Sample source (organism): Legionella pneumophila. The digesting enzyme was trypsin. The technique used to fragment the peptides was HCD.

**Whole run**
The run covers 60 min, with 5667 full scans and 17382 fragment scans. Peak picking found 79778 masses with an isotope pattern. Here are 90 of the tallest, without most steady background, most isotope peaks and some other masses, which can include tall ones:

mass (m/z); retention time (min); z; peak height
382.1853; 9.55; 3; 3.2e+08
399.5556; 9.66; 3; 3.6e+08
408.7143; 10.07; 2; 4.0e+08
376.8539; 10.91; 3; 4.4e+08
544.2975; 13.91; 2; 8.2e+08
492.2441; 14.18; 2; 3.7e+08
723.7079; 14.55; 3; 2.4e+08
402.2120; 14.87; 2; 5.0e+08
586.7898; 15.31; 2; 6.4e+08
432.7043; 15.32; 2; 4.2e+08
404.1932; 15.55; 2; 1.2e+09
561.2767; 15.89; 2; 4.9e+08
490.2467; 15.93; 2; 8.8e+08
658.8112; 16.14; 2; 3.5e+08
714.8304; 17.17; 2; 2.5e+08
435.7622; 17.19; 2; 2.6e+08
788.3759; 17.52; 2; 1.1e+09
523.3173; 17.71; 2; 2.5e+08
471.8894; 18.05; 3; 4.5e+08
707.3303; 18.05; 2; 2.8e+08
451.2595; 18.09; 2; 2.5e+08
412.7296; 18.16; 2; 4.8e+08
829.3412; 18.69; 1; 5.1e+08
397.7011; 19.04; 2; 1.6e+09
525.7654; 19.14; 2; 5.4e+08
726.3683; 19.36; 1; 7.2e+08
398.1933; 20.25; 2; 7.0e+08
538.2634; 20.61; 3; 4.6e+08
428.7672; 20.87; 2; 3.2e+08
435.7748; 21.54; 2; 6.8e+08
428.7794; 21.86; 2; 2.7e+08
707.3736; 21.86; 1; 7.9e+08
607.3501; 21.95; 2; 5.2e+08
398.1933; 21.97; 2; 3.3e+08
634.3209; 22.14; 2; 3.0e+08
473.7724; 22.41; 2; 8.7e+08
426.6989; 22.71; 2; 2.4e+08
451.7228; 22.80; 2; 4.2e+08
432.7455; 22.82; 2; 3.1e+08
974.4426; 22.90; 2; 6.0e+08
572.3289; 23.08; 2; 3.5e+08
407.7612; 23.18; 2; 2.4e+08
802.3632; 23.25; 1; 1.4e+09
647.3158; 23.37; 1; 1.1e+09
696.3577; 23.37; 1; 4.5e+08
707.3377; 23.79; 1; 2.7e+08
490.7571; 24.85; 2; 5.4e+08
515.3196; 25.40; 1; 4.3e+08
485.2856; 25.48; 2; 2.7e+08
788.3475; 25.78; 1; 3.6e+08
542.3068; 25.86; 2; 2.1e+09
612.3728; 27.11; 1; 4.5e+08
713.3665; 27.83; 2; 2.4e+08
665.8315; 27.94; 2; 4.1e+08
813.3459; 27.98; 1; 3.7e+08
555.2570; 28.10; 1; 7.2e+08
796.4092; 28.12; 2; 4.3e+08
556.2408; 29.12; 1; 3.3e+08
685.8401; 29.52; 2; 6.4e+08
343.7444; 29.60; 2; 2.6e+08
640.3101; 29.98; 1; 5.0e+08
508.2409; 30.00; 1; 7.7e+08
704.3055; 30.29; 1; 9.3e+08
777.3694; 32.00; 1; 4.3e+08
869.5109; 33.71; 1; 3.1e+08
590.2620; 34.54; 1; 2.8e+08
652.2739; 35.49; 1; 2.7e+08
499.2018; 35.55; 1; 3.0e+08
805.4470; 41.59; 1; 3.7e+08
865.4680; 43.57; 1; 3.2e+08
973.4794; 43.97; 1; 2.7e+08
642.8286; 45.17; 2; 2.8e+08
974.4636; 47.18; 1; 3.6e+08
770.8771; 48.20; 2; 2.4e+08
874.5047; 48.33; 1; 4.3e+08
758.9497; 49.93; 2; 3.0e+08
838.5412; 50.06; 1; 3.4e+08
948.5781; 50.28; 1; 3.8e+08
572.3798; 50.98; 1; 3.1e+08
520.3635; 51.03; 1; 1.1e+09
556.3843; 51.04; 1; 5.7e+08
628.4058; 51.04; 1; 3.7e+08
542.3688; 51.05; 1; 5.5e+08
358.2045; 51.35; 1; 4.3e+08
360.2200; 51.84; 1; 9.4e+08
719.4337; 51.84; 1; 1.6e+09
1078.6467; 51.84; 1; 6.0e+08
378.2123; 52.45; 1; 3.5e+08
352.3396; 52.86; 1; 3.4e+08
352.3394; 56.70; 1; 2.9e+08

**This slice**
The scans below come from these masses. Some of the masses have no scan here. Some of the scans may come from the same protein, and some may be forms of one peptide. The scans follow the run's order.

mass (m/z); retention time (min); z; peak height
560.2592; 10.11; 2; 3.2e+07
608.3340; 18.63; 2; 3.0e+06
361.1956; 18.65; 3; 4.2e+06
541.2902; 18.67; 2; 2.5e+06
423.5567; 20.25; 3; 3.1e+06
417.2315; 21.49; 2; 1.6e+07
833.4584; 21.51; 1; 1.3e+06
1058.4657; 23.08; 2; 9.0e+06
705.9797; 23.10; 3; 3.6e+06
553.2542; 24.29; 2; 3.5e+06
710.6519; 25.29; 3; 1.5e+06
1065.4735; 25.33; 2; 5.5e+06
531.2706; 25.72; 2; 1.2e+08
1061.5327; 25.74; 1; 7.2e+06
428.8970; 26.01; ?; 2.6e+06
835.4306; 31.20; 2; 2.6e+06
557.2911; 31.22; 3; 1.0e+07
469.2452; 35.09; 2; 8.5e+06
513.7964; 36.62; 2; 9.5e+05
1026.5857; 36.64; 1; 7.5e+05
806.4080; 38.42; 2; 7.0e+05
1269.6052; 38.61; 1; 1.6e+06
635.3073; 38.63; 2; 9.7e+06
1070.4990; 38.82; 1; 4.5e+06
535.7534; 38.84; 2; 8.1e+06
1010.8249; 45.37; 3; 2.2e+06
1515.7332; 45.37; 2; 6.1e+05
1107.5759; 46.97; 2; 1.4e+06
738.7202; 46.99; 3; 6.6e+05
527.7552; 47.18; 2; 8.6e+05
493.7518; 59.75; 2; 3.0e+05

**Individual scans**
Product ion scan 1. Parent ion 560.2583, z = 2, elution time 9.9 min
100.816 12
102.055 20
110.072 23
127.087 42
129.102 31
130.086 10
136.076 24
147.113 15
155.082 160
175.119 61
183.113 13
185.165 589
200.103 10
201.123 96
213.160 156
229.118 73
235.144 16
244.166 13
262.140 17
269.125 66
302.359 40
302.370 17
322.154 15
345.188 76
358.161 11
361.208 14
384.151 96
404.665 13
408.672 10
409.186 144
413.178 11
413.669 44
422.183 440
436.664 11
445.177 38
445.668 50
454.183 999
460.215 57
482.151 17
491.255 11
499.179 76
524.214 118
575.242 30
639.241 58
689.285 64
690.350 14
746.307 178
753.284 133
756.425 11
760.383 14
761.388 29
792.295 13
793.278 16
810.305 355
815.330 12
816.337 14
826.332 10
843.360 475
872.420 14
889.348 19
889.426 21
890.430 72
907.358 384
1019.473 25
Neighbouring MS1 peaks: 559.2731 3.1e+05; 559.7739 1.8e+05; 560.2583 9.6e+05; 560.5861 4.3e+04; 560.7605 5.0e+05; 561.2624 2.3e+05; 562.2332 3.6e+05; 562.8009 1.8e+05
Identified fragments:
y1 +R	175.119
y2 +M[+15.9949]	322.154
y3 +S	409.186
y4 +D	524.214
y5 +D	639.241
y6 +N	753.284
y7 +G	810.305
y8 +P	907.358
y8^2	454.183
b2 +VI	213.160
y3-CH4SO	345.188
y4-CH4SO	460.215
y5-CH4SO	575.242
y6-CH4SO	689.285
y7-CH4SO	746.307
y7-H2O	792.295
y7-NH3	793.278
y8-CH4SO	843.360
y8-H2O	889.348
y8-CH4SO^2	422.183
y8-H2O^2	445.177
y8-NH3^2	445.668
a2	185.165
PG-CO internal	127.087
PG internal	155.082
PGN internal	269.125
PGND internal	384.151
PGNDD internal	499.179
Shortlist:
#1 VIPGNDDSM[+15.9949]R (0.99)
Protein: Small ribosomal subunit protein uS2 (rpsB, Q5ZUS8)

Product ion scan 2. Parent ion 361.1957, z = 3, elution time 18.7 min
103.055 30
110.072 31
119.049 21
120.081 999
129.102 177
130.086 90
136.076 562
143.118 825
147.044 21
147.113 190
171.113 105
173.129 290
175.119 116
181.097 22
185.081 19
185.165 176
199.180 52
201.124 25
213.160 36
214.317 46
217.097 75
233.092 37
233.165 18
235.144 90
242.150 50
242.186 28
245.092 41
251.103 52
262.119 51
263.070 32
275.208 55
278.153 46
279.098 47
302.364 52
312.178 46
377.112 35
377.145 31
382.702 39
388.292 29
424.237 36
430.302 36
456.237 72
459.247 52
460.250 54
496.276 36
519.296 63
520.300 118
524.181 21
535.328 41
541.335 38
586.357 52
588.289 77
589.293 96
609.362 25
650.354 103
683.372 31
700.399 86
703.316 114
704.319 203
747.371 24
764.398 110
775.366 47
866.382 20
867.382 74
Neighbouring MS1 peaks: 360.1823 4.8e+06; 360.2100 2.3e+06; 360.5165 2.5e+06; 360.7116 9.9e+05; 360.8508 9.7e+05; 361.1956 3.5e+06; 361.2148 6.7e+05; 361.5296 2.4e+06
Identified fragments:
y1 +K	147.113
y2 +K	275.208
y3 +I	388.292
y4 +M[+15.9949]	535.328
y5 +D	650.354
y6 +N	764.398
y6^2	382.702
y7^2 +F	456.237
b2 +GL	171.113
y1-H2O	129.102
y1-NH3	130.086
y5-CH4SO	586.357
y6-CH4SO	700.399
y6-NH3	747.371
y7-CH4SO^2	424.237
a2	143.118
IK internal	242.186
FN internal	262.119
DM[+15.9949] internal	263.070
NDM[+15.9949] internal	377.112
FND internal	377.145
FNDM[+15.9949] internal	524.181
imm(F)	120.081
Shortlist:
#1 GLFNDM[+15.9949]IKK (0.99)
Protein: Small ribosomal subunit protein uS2 (rpsB, Q5ZUS8)
Likely interfering peptide: IVYDEFHR (3+, m/z 360.18): y1 175.119, b2 213.160, y2 312.178, y3 459.247, y4 588.289, y5 703.316, y6 866.382

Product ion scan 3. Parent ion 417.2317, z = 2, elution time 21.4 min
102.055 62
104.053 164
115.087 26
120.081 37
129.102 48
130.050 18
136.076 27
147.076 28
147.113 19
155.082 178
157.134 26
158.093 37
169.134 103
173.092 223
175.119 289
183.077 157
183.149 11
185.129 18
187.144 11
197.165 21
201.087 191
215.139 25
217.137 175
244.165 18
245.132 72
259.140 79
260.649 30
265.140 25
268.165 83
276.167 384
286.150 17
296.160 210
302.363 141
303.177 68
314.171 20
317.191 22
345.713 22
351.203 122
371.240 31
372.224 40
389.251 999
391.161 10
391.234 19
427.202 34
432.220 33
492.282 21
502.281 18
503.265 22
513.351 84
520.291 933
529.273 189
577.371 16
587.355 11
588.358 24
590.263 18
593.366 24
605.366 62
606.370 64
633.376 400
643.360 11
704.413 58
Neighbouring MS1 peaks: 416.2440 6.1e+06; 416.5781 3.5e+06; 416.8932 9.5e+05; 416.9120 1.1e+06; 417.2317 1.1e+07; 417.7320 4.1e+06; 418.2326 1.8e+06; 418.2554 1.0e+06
Identified fragments:
y1 +R	175.119
y2 +T	276.167
y3 +L	389.251
y4 +M	520.291
y4^2	260.649
y5 +L	633.376
y5^2	317.191
y6 +A	704.413
b2 +EA	201.087
b3 +L	314.171
y1-NH3	158.093
y2-NH3	259.140
y3-H2O	371.240
y3-NH3	372.224
y4-H2O	502.281
y4-NH3	503.265
b2-H2O	183.077
b3-H2O	296.160
b4-H2O	427.202
a1	102.055
a2	173.092
AL-CO internal	157.134
AL internal	185.129
LT-CO internal	187.144
LT internal	215.139
LM-CO internal	217.137
LM internal	245.132
imm(M)	104.053
Shortlist:
#1 EALMLTR (0.99)
Protein: Small ribosomal subunit protein uS2 (rpsB, Q5ZUS8)
Likely interfering peptide: KYVTILPEQR (3+, m/z 416.24): y2 303.177, b3 391.234, y3 432.220, b4 492.282, y4 529.273, b5 605.366

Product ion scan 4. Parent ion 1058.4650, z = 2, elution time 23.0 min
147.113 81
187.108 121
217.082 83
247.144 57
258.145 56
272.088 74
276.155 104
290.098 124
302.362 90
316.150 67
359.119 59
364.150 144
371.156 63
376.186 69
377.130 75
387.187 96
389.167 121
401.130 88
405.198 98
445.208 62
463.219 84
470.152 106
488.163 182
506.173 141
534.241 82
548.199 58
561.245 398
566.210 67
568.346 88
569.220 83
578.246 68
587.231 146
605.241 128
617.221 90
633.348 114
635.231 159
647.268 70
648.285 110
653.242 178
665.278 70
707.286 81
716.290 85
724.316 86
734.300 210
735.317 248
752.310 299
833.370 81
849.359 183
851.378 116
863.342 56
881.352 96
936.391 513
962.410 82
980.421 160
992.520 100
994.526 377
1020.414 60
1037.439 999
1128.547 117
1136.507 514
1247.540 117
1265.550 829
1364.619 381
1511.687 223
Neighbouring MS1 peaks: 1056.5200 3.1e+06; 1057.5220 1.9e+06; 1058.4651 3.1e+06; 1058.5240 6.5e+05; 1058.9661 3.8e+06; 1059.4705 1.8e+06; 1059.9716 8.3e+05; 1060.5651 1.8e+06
Identified fragments:
y1 +K	147.113
y2 +E	276.155
y3 +E	405.198
y4 +E	534.241
y5 +N	648.285
y6 +S	735.317
y7 +N	849.359
y8 +S	936.391
y9 +T	1037.439
y10 +V	1136.507
y11 +E	1265.550
y12 +V	1364.619
y13 +F	1511.687
b2 +VS	187.108
b4 +SD	389.167
b6 +SE	605.241
b7 +F	752.310
b8 +V	851.378
b9 +E	980.421
y2-H2O	258.145
y3-H2O	387.187
y9-NH3	1020.414
y11-H2O	1247.540
b4-H2O	371.156
b6-H2O	587.231
b7-H2O	734.300
b8-H2O	833.370
b9-H2O	962.410
a7	724.316
SE internal	217.082
FV internal	247.144
SSD-H2O internal	272.088
SSD internal	290.098
SEF internal	364.150
EFV internal	376.186
SSDS internal	377.130
SEFV internal	463.219
Shortlist:
#1 VSSDSEFVEVTSNSNEEEK (0.99)
Protein: Small ribosomal subunit protein uS2 (rpsB, Q5ZUS8)

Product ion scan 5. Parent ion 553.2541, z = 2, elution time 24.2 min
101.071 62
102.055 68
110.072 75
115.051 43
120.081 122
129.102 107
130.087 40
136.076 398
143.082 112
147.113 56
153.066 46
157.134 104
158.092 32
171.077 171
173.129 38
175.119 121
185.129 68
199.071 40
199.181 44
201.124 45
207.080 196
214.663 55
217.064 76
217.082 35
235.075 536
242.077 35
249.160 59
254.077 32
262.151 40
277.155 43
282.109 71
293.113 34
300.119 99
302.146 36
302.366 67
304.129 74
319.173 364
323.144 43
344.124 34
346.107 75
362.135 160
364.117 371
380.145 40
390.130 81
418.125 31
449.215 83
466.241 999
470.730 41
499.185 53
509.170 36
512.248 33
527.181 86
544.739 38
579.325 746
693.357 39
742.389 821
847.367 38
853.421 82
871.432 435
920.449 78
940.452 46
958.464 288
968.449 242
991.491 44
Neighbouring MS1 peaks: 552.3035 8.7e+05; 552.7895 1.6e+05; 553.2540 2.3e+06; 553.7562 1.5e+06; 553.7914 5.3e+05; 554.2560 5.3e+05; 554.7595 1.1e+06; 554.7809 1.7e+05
Identified fragments:
y1 +R	175.119
y2 +S	262.151
y3 +G	319.173
y4 +F	466.241
y5 +I	579.325
y6 +Y	742.389
y7 +E	871.432
y8 +S	958.464
b2 +M[+15.9949]S	235.075
b3 +E	364.117
b4 +Y	527.181
y1-NH3	158.092
y3-NH3	302.146
y4-NH3	449.215
y7-H2O	853.421
y8-H2O	940.452
y8-H2O^2	470.730
b2-CH4SO	171.077
b2-H2O	217.064
b3-CH4SO	300.119
b3-H2O	346.107
b4-H2O	509.170
a2	207.080
a4	499.185
p-NH3^2	544.739
SE-H2O internal	199.071
SE internal	217.082
YI-CO internal	249.160
YI internal	277.155
EY internal	293.113
SEY-H2O internal	362.135
SEY internal	380.145
imm(E)	102.055
imm(F)	120.081
imm(Y)	136.076
Shortlist:
#1 M[+15.9949]SEYIFGSR (0.99)
Protein: Small ribosomal subunit protein uS2 (rpsB, Q5ZUS8)

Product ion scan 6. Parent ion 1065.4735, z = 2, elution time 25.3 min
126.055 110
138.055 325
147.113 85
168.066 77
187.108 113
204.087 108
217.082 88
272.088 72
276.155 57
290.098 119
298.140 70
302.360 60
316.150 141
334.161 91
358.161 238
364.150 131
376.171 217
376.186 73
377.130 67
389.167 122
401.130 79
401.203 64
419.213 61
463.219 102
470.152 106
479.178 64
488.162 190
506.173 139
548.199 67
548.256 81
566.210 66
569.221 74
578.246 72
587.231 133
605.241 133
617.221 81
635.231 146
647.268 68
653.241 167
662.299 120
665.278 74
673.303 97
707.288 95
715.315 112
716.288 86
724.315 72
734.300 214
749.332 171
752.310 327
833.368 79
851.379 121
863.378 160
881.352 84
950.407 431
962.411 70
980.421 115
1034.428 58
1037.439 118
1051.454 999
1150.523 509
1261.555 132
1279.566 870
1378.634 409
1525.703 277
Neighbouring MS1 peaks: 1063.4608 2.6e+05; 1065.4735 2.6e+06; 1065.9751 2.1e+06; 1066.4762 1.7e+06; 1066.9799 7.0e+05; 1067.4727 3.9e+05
Against scan 4, the neutral mass is about 14.02 Da heavier. Recurring here: that scan's b2, b4, b6, b7, b8, b9, y1 and y2. Shifted by that mass: that scan's y3 to 419.213, y4 to 548.256, y5 to 662.299, y6 to 749.332, y7 to 863.378.
Identified fragments:
y1 +K	147.113
y2 +E	276.155
y3 +E[+14.0157]	419.213
y4 +E	548.256
y5 +N	662.299
y6 +S	749.332
y7 +N	863.378
y8 +S	950.407
y9 +T	1051.454
y10 +V	1150.523
y11 +E	1279.566
y12 +V	1378.634
y13 +F	1525.703
b2 +VS	187.108
b4 +SD	389.167
b6 +SE	605.241
b7 +F	752.310
b8 +V	851.379
b9 +E	980.421
y3-H2O	401.203
y9-NH3	1034.428
y11-H2O	1261.555
b6-H2O	587.231
b7-H2O	734.300
b8-H2O	833.368
b9-H2O	962.411
a7	724.315
SE internal	217.082
SSD-H2O internal	272.088
SSD internal	290.098
SEF internal	364.150
EFV internal	376.186
SSDS internal	377.130
SEFV internal	463.219
DSEF internal	479.178
Shortlist:
#1 VSSDSEFVEVTSNSNEE[+14.0157]EK (0.85)
#2 anything else (0.15)
Protein: Small ribosomal subunit protein uS2 (rpsB, Q5ZUS8)

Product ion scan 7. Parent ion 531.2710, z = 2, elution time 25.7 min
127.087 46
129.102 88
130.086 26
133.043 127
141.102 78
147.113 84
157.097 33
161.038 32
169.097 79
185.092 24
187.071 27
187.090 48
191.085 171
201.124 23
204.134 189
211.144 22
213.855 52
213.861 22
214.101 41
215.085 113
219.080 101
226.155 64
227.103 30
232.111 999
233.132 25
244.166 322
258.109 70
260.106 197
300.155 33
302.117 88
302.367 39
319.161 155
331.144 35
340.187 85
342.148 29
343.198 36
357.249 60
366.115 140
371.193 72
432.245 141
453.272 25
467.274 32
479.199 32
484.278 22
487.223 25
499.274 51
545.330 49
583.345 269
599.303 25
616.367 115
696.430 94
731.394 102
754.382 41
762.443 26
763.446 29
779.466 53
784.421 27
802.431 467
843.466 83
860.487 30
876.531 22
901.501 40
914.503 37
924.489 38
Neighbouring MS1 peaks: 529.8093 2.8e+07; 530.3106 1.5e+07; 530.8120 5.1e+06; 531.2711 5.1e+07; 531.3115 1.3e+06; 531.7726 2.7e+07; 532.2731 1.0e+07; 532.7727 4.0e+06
Identified fragments:
y1 +K	147.113
y2 +G	204.134
y3 +D	319.161
y4 +L	432.245
y5 +I	545.330
y6 +A	616.367
y7 +D	731.394
y8 +A	802.431
y9 +V	901.501
b2 +C[+57.0215]V	260.106
b3 +A	331.144
y1-H2O	129.102
y1-NH3	130.086
y8-H2O	784.421
a1	133.043
a2	232.111
AD internal	187.071
ADA internal	258.109
DAI internal	300.155
ADAI internal	371.193
Shortlist:
#1 C[+57.0215]VADAILDGK (0.99)
Protein: Small ribosomal subunit protein uS2 (rpsB, Q5ZUS8)

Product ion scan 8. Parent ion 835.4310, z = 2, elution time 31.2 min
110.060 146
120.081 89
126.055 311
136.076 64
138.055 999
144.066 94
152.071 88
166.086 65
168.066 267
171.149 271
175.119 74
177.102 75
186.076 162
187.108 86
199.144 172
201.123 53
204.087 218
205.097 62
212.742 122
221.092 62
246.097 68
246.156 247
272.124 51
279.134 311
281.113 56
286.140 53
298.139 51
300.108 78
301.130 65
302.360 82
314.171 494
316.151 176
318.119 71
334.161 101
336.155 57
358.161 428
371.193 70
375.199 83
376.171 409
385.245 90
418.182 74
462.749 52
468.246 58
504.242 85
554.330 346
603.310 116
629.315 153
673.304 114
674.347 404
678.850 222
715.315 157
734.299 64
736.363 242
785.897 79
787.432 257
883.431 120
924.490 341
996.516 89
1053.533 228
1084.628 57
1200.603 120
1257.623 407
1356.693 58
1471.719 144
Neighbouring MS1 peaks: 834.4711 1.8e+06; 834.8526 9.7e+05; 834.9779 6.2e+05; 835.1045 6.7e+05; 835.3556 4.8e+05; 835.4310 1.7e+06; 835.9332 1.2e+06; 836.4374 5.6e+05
Identified fragments:
y1 +R	175.119
y2 +A	246.156
y3 +E	375.199
y4 +E	504.242
y5 +V	603.310
y6 +A	674.347
y7 +I	787.432
y8 +H	924.490
y8^2	462.749
y9 +E	1053.533
y10 +F	1200.603
y11 +G	1257.623
y11^2	629.315
y12 +V	1356.693
y12^2	678.850
y13 +D	1471.719
y13^2	736.363
y14^2 +V	785.897
b2 +VV	199.144
b3 +D	314.171
b8	883.431
b9 +I	996.516
a2	171.149
GF-CO internal	177.102
GF internal	205.097
DVG internal	272.124
VEE internal	358.161
VDVG internal	371.193
imm(F)	120.081
Shortlist:
#1 VVDVGFEHIAVEEAR (0.99)
Protein: Small ribosomal subunit protein uS2 (rpsB, Q5ZUS8)

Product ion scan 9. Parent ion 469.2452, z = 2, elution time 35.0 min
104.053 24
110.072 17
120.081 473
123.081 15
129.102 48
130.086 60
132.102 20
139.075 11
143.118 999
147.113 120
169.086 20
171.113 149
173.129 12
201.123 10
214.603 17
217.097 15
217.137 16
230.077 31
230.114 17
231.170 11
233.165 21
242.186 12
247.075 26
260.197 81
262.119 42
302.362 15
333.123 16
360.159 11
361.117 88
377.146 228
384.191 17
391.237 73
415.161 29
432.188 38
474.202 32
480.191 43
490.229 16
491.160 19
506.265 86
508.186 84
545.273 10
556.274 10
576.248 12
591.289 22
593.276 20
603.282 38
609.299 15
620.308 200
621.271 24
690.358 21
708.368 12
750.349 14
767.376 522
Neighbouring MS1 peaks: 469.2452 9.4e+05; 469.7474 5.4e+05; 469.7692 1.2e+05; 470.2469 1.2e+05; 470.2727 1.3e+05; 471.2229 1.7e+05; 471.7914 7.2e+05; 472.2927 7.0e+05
Relative to scan 2, this peptide measures about 144.09 Da lighter. The peaks in common include scan 2's b2 and y1. Moved by the same mass, divided by the ion's charge: scan 2's y4 to 391.237 (y3 here), y5 to 506.265 (y4 here), y6 to 620.308 (y5 here), y7^2 to 384.191 (y6^2 here).
Identified fragments:
y1 +K	147.113
y2 +I	260.197
y3 +M	391.237
y4 +D	506.265
y5 +N	620.308
y6 +F	767.376
y6^2	384.191
b2 +GL	171.113
y1-H2O	129.102
y1-NH3	130.086
y2-H2O	242.186
y5-NH3	603.282
y6-NH3	750.349
a2	143.118
ND internal	230.077
DM internal	247.075
FN internal	262.119
DMI internal	360.159
NDM internal	361.117
FND internal	377.146
NDMI internal	474.202
LFND internal	490.229
FNDM internal	508.186
imm(M)	104.053
imm(F)	120.081
Shortlist:
#1 GLFNDMIK (0.99)
Protein: Small ribosomal subunit protein uS2 (rpsB, Q5ZUS8)

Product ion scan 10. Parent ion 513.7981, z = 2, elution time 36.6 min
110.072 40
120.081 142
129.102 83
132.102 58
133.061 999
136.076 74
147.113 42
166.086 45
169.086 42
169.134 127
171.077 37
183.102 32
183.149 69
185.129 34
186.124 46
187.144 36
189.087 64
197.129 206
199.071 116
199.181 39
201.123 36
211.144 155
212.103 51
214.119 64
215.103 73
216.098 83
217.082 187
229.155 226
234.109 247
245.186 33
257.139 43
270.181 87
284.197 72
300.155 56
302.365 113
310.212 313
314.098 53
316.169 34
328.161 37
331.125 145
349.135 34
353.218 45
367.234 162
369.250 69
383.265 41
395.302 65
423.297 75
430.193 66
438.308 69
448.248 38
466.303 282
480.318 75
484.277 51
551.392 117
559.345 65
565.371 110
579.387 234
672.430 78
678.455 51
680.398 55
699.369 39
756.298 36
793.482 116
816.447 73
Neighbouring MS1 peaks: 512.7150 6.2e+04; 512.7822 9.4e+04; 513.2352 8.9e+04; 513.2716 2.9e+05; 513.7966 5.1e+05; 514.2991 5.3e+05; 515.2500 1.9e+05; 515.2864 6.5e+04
Identified fragments:
y1 +N	133.061
y2 +T	234.109
y3 +D	349.135
y8	816.447
b2 +IP	211.144
b3 +V	310.212
b4 +I	423.297
b5 +G	480.318
b6 +V	579.387
b7 +V	678.455
b8 +D	793.482
y2-H2O	216.098
y2-NH3	217.082
y3-H2O	331.125
y4-H2O	430.193
y7-H2O	699.369
a2	183.149
a4	395.302
a6	551.392
PV-CO internal	169.134
PV internal	197.129
VD internal	215.103
VIG internal	270.181
PVIG internal	367.234
VIGV internal	369.250
PVIGV internal	466.303
PVIGVV internal	565.371
Shortlist:
#1 IPVIGVVDTN (0.99)
Protein: Small ribosomal subunit protein uS2 (rpsB, Q5ZUS8)

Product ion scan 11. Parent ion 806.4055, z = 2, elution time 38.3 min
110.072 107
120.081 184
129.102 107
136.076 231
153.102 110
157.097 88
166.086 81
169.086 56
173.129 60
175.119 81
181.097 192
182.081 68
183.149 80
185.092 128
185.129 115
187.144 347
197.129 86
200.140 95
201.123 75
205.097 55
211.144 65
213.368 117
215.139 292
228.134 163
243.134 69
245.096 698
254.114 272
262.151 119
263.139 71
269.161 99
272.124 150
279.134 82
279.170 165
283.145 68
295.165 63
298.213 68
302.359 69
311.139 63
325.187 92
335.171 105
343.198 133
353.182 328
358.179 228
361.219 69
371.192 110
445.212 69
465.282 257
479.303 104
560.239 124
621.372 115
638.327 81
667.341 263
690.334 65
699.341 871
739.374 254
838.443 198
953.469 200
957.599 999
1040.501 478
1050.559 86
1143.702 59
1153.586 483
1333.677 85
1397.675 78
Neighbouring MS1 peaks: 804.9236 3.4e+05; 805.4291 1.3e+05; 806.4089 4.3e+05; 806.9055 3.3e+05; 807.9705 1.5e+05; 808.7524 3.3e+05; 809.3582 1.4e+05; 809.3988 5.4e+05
Identified fragments:
y1 +R	175.119
y2 +S	262.151
y3 +V	361.219
y5 +NY	638.327
y6 +T	739.374
y7 +V	838.443
y8 +D	953.469
y9 +S	1040.501
y10 +L	1153.586
y12 +PM[+15.9949]	1397.675
y12^2	699.341
b2 +TL	215.139
y12-CH4SO	1333.677
y12-CH4SO^2	667.341
y12-H2O^2	690.334
b2-H2O	197.129
a2	187.144
LPM[+15.9949] internal	358.179
PM[+15.9949]LS internal	445.212
PM[+15.9949]LSD internal	560.239
imm(Y)	136.076
Shortlist:
#1 TLPM[+15.9949]LSDVTNYVSR (0.99)
Protein: Small ribosomal subunit protein uS2 (rpsB, Q5ZUS8)

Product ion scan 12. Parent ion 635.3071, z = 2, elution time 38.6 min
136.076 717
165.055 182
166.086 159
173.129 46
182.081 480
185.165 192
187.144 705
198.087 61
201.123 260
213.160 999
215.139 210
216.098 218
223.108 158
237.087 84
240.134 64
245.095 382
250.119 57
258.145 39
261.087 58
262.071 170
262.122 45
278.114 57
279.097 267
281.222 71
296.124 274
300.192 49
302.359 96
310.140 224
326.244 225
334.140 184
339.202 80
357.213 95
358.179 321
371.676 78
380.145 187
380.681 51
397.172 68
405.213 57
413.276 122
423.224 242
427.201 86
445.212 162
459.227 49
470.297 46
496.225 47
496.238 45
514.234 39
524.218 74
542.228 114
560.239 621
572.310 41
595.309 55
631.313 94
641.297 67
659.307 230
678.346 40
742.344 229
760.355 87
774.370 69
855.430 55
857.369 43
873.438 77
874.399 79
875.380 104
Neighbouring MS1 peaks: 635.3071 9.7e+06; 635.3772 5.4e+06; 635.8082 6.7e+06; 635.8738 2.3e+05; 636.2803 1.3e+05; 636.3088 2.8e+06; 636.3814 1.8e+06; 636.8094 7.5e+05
Against scan 11, this peptide measures about 342.20 Da lighter. The peaks in common include that scan's b2. Shifted by that mass: that scan's y5 to 296.124 (y2 here), y6 to 397.172 (y3 here), y7 to 496.238 (y4 here).
Identified fragments:
y1 +Y	182.081
y2 +N	296.124
y3 +T	397.172
y4 +V	496.238
b2 +TL	215.139
b4 +PM[+15.9949]	459.227
b5 +L	572.310
b7 +SD	774.370
b8 +V	873.438
y2-H2O	278.114
y2-NH3	279.097
y3-NH3	380.145
b8-H2O	855.430
a2	187.144
LPM[+15.9949] internal	358.179
PM[+15.9949]LS internal	445.212
PM[+15.9949]LSD internal	560.239
PM[+15.9949]LSDV internal	659.307
imm(Y)	136.076
Shortlist:
#1 TLPM[+15.9949]LSDVTNY (0.99)
Protein: Small ribosomal subunit protein uS2 (rpsB, Q5ZUS8)

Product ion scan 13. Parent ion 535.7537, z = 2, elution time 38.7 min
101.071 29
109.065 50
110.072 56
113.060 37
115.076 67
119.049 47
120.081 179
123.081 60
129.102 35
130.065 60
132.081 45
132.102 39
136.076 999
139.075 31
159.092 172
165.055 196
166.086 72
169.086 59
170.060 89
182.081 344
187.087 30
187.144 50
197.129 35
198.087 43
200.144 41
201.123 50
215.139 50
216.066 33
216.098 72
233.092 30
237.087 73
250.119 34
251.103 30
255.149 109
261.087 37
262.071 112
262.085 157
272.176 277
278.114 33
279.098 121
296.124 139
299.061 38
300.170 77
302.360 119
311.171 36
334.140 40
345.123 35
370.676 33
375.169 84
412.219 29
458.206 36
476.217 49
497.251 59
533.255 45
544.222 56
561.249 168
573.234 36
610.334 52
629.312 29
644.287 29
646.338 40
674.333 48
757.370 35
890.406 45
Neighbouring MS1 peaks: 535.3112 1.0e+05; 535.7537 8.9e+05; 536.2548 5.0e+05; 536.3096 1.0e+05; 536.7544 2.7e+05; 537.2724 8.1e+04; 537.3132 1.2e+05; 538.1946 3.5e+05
Identified fragments:
y1 +Y	182.081
y2 +N	296.124
b2 +WL	300.170
b5 +GGM[+15.9949]	561.249
b6 +L	674.333
y2-H2O	278.114
y2-NH3	279.098
b5-CH4SO	497.251
b6-CH4SO	610.334
b7-H2O	757.370
a2	272.176
a5	533.255
a6	646.338
LT-CO internal	187.144
LT-H2O internal	197.129
TN-H2O internal	198.087
LT internal	215.139
TN internal	216.098
GGM[+15.9949] internal	262.085
LGGM[+15.9949] internal	375.169
M[+15.9949]LTN internal	476.217
imm(Y)	136.076
imm(W)	159.092
Shortlist:
#1 WLGGM[+15.9949]LTNY (0.99)
Protein: Small ribosomal subunit protein uS2 (rpsB, Q5ZUS8)

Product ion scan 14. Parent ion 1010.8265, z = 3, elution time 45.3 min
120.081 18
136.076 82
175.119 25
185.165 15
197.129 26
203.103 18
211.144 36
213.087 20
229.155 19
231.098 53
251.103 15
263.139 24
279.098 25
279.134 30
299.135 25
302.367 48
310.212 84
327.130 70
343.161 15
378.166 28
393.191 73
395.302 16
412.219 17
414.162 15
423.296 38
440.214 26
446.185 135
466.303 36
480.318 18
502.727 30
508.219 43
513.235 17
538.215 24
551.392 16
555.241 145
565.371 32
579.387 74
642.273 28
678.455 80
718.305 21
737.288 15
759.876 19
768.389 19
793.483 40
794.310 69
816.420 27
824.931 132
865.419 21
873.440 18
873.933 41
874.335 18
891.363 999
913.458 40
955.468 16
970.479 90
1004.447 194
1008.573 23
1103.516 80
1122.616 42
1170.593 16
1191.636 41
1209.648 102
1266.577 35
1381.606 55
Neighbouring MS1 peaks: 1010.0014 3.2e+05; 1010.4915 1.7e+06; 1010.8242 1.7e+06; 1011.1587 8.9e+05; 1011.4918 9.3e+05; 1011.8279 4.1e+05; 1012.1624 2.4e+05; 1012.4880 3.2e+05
Identified fragments:
y1 +R	175.119
y3 +SM	393.191
y4 +D	508.219
y6 +ND	737.288
y7 +G	794.310
y8 +P	891.363
y8^2	446.185
y9 +I	1004.447
y9^2	502.727
y10 +V	1103.516
y11 +Y	1266.577
y12 +D	1381.606
b2 +IP	211.144
b3 +V	310.212
b4 +I	423.296
b5 +G	480.318
b6 +V	579.387
b7 +V	678.455
b8 +D	793.483
b10 +TN	1008.573
b11 +N	1122.616
b12 +S	1209.648
y8-NH3	874.335
b12-H2O	1191.636
a4	395.302
a6	551.392
PV internal	197.129
PD internal	213.087
DY-CO internal	251.103
YV internal	263.139
DY internal	279.098
NSP internal	299.135
PDN internal	327.130
DNI internal	343.161
DYV internal	378.166
NSPD internal	414.162
PDNI internal	440.214
PVIGV internal	466.303
PDNID internal	555.241
PVIGVV internal	565.371
PDNIDY internal	718.305
imm(Y)	136.076
Shortlist:
#1 IPVIGVVDTNNSPDNIDYVIPGNDDSMR selected as M+1 (0.99)
Protein: Small ribosomal subunit protein uS2 (rpsB, Q5ZUS8)

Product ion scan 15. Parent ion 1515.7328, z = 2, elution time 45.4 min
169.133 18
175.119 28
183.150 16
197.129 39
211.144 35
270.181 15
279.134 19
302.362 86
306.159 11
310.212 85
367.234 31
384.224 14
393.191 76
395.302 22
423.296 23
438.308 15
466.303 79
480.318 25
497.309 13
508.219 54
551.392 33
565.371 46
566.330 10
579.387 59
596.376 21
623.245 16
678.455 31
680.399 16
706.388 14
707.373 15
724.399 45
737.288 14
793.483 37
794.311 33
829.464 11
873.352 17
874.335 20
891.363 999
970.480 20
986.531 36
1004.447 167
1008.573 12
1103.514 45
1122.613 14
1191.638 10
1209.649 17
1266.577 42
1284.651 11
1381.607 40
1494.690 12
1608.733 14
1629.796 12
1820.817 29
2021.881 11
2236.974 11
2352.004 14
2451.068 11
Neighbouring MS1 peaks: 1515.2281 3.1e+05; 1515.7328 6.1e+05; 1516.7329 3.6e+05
Identified fragments:
y1 +R	175.119
y2 +M	306.159
y3 +S	393.191
y4 +D	508.219
y5 +D	623.245
y6 +N	737.288
y7 +G	794.311
y8 +P	891.363
y9 +I	1004.447
y10 +V	1103.514
y11 +Y	1266.577
y12 +D	1381.607
y13 +I	1494.690
y14 +N	1608.733
y16 +PD	1820.817
y18 +NS	2021.881
y20 +TN	2236.974
y21 +D	2352.004
y22 +V	2451.068
b2 +IP	211.144
b3 +V	310.212
b4 +I	423.296
b5 +G	480.318
b6 +V	579.387
b7 +V	678.455
b8 +D	793.483
b10 +TN	1008.573
b11 +N	1122.613
b12 +S	1209.649
y8-H2O	873.352
y8-NH3	874.335
b12-H2O	1191.638
a2	183.150
a4	395.302
a6	551.392
PV-CO internal	169.133
PV internal	197.129
VIG internal	270.181
PVIG internal	367.234
PVIGV internal	466.303
PVIGVV internal	565.371
Shortlist:
#1 IPVIGVVDTNNSPDNIDYVIPGNDDSMR selected as M+1 (0.99)
Protein: Small ribosomal subunit protein uS2 (rpsB, Q5ZUS8)

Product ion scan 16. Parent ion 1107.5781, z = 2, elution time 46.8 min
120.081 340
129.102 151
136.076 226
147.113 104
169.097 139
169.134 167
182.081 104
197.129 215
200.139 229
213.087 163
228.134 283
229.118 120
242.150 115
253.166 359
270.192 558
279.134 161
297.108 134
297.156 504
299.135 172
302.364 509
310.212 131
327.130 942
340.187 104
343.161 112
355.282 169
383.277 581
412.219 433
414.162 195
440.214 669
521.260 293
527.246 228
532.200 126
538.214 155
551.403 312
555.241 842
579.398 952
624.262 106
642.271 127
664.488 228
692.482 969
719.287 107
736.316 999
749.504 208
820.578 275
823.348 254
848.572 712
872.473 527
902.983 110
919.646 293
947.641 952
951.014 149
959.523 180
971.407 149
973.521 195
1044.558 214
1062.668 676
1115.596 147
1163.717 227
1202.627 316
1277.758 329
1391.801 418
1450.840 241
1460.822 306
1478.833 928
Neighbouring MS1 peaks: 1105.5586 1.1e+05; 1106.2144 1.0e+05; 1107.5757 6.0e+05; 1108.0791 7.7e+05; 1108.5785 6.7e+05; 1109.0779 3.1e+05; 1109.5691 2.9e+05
Identified fragments:
y1 +Y	182.081
y2 +D	297.108
y6	736.316
y7 +S	823.348
b2 +LR	270.192
b3 +I	383.277
b5 +PV	579.398
b6 +I	692.482
b7 +G	749.504
b8 +V	848.572
b9 +V	947.641
b10 +D	1062.668
b11 +T	1163.717
b12 +N	1277.758
b13 +N	1391.801
b14 +S	1478.833
b17^2 +PDN	902.983
b18^2 +I	959.523
y6-NH3	719.287
b2-NH3	253.166
b14-H2O	1460.822
b18-NH3^2	951.014
a3	355.282
a5	551.403
a6	664.488
a8	820.578
a9	919.646
a14	1450.840
PV-CO internal	169.134
PV internal	197.129
NI-CO internal	200.139
PD internal	213.087
NI internal	228.134
ID internal	229.118
NSP internal	299.135
IPV internal	310.212
PDN internal	327.130
DNI internal	343.161
NSPD internal	414.162
PDNI internal	440.214
PDNID internal	555.241
imm(Y)	136.076
Shortlist:
#1 LRIPVIGVVDTNNSPDNIDY (0.99)
Protein: Small ribosomal subunit protein uS2 (rpsB, Q5ZUS8)

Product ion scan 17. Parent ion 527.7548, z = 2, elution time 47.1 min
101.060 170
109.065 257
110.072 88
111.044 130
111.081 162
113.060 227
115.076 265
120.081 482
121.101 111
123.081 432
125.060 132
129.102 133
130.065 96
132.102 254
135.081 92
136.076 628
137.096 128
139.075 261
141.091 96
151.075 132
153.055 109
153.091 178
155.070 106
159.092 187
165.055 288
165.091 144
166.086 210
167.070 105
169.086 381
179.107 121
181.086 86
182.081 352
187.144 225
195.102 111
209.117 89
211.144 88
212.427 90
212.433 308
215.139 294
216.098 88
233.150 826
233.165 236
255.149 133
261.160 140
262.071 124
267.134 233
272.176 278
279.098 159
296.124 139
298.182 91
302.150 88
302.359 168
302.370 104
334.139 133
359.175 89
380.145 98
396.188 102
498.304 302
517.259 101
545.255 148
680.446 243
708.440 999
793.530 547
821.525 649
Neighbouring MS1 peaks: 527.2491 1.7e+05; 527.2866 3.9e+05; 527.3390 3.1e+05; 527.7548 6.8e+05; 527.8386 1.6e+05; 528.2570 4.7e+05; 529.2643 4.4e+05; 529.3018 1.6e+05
Against scan 13, this peptide measures about 16.00 Da lighter. The peaks in common include that scan's y1 and y2. Moved by the same mass: scan 13's b5 to 545.255.
Identified fragments:
y1 +Y	182.081
y2 +N	296.124
b5	545.255
y2-NH3	279.098
y3-NH3	380.145
a2	272.176
a5	517.259
imm(Y)	136.076
imm(W)	159.092
Shortlist:
#1 WLGGMLTNY (0.70)
#2 anything else (0.30)
Protein: Small ribosomal subunit protein uS2 (rpsB, Q5ZUS8), if the peptide is right

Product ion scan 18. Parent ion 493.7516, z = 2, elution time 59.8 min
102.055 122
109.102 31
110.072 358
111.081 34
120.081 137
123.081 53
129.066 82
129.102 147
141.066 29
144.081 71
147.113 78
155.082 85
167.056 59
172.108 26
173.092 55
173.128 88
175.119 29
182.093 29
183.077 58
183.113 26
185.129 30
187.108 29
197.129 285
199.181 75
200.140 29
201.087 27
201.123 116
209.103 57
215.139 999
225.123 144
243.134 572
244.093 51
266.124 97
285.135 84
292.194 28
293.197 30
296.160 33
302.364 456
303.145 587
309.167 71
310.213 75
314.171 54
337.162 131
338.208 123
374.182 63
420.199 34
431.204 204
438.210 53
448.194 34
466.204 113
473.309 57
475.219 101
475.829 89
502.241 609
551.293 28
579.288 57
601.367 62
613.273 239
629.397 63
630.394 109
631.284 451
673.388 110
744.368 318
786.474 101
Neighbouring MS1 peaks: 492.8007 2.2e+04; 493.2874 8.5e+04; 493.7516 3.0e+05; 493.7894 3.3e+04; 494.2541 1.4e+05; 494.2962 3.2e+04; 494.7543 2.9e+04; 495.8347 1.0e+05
Identified fragments:
y2 +HF	303.145
y3 +A	374.182
y4 +G	431.204
y5 +A	502.241
y6 +E	631.284
y7 +L	744.368
b2 +EL	243.134
y2-H2O	285.135
y6-H2O	613.273
b2-H2O	225.123
b3-H2O	338.208
a1	102.055
a2	215.139
AG internal	129.066
EA-CO internal	173.092
EA-H2O internal	183.077
EA internal	201.087
AH internal	209.103
GAH internal	266.124
LEA-H2O internal	296.160
LEA internal	314.171
AGAH internal	337.162
imm(H)	110.072
imm(F)	120.081
Shortlist:
#1 ELLEAGAHF (0.99)
Protein: Small ribosomal subunit protein uS2 (rpsB, Q5ZUS8)

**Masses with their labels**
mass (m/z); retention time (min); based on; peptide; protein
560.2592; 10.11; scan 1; VIPGNDDSM[+15.9949]R; rpsB
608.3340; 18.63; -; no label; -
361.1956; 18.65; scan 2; GLFNDM[+15.9949]IKK; rpsB
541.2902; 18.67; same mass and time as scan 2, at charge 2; GLFNDM[+15.9949]IKK; rpsB
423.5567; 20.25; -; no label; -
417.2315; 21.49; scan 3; EALMLTR; rpsB
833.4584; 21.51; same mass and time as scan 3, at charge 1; EALMLTR; rpsB
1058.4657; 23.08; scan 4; VSSDSEFVEVTSNSNEEEK; rpsB
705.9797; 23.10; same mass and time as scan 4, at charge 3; VSSDSEFVEVTSNSNEEEK; rpsB
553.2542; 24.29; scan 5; M[+15.9949]SEYIFGSR; rpsB
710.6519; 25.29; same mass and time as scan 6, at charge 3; VSSDSEFVEVTSNSNEE[+14.0157]EK; rpsB
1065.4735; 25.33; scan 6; VSSDSEFVEVTSNSNEE[+14.0157]EK; rpsB
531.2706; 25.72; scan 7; C[+57.0215]VADAILDGK; rpsB
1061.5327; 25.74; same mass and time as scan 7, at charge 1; C[+57.0215]VADAILDGK; rpsB
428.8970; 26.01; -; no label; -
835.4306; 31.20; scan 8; VVDVGFEHIAVEEAR; rpsB
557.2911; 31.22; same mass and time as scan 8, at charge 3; VVDVGFEHIAVEEAR; rpsB
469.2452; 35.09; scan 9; GLFNDMIK; rpsB
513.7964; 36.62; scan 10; IPVIGVVDTN; rpsB
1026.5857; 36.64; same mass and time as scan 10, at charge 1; IPVIGVVDTN; rpsB
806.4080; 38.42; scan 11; TLPM[+15.9949]LSDVTNYVSR; rpsB
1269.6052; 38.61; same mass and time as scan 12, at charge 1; TLPM[+15.9949]LSDVTNY; rpsB
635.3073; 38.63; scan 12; TLPM[+15.9949]LSDVTNY; rpsB
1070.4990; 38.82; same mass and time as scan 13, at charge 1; WLGGM[+15.9949]LTNY; rpsB
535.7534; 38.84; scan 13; WLGGM[+15.9949]LTNY; rpsB
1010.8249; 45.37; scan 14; IPVIGVVDTNNSPDNIDYVIPGNDDSMR selected as M+1; rpsB
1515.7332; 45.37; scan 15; IPVIGVVDTNNSPDNIDYVIPGNDDSMR selected as M+1; rpsB
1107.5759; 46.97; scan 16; LRIPVIGVVDTNNSPDNIDY; rpsB
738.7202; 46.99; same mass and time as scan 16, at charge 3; LRIPVIGVVDTNNSPDNIDY; rpsB
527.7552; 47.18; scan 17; WLGGMLTNY (uncertain); rpsB, if the peptide is right
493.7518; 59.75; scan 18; ELLEAGAHF; rpsB

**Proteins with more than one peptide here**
- Scans 1, 2, 3, 4, 5, 6, 7, 8, 9, 10, 11, 12, 13, 14, 15, 16 and 18: 15 peptides of Small ribosomal subunit protein uS2 (rpsB, Q5ZUS8). These scans cover residues 8-16, 27-35, 46-59, 96-104, 124-139, 163-177, 179-208, 216-225 and 233-251 of its 254 residues. Scan 17 may belong here too.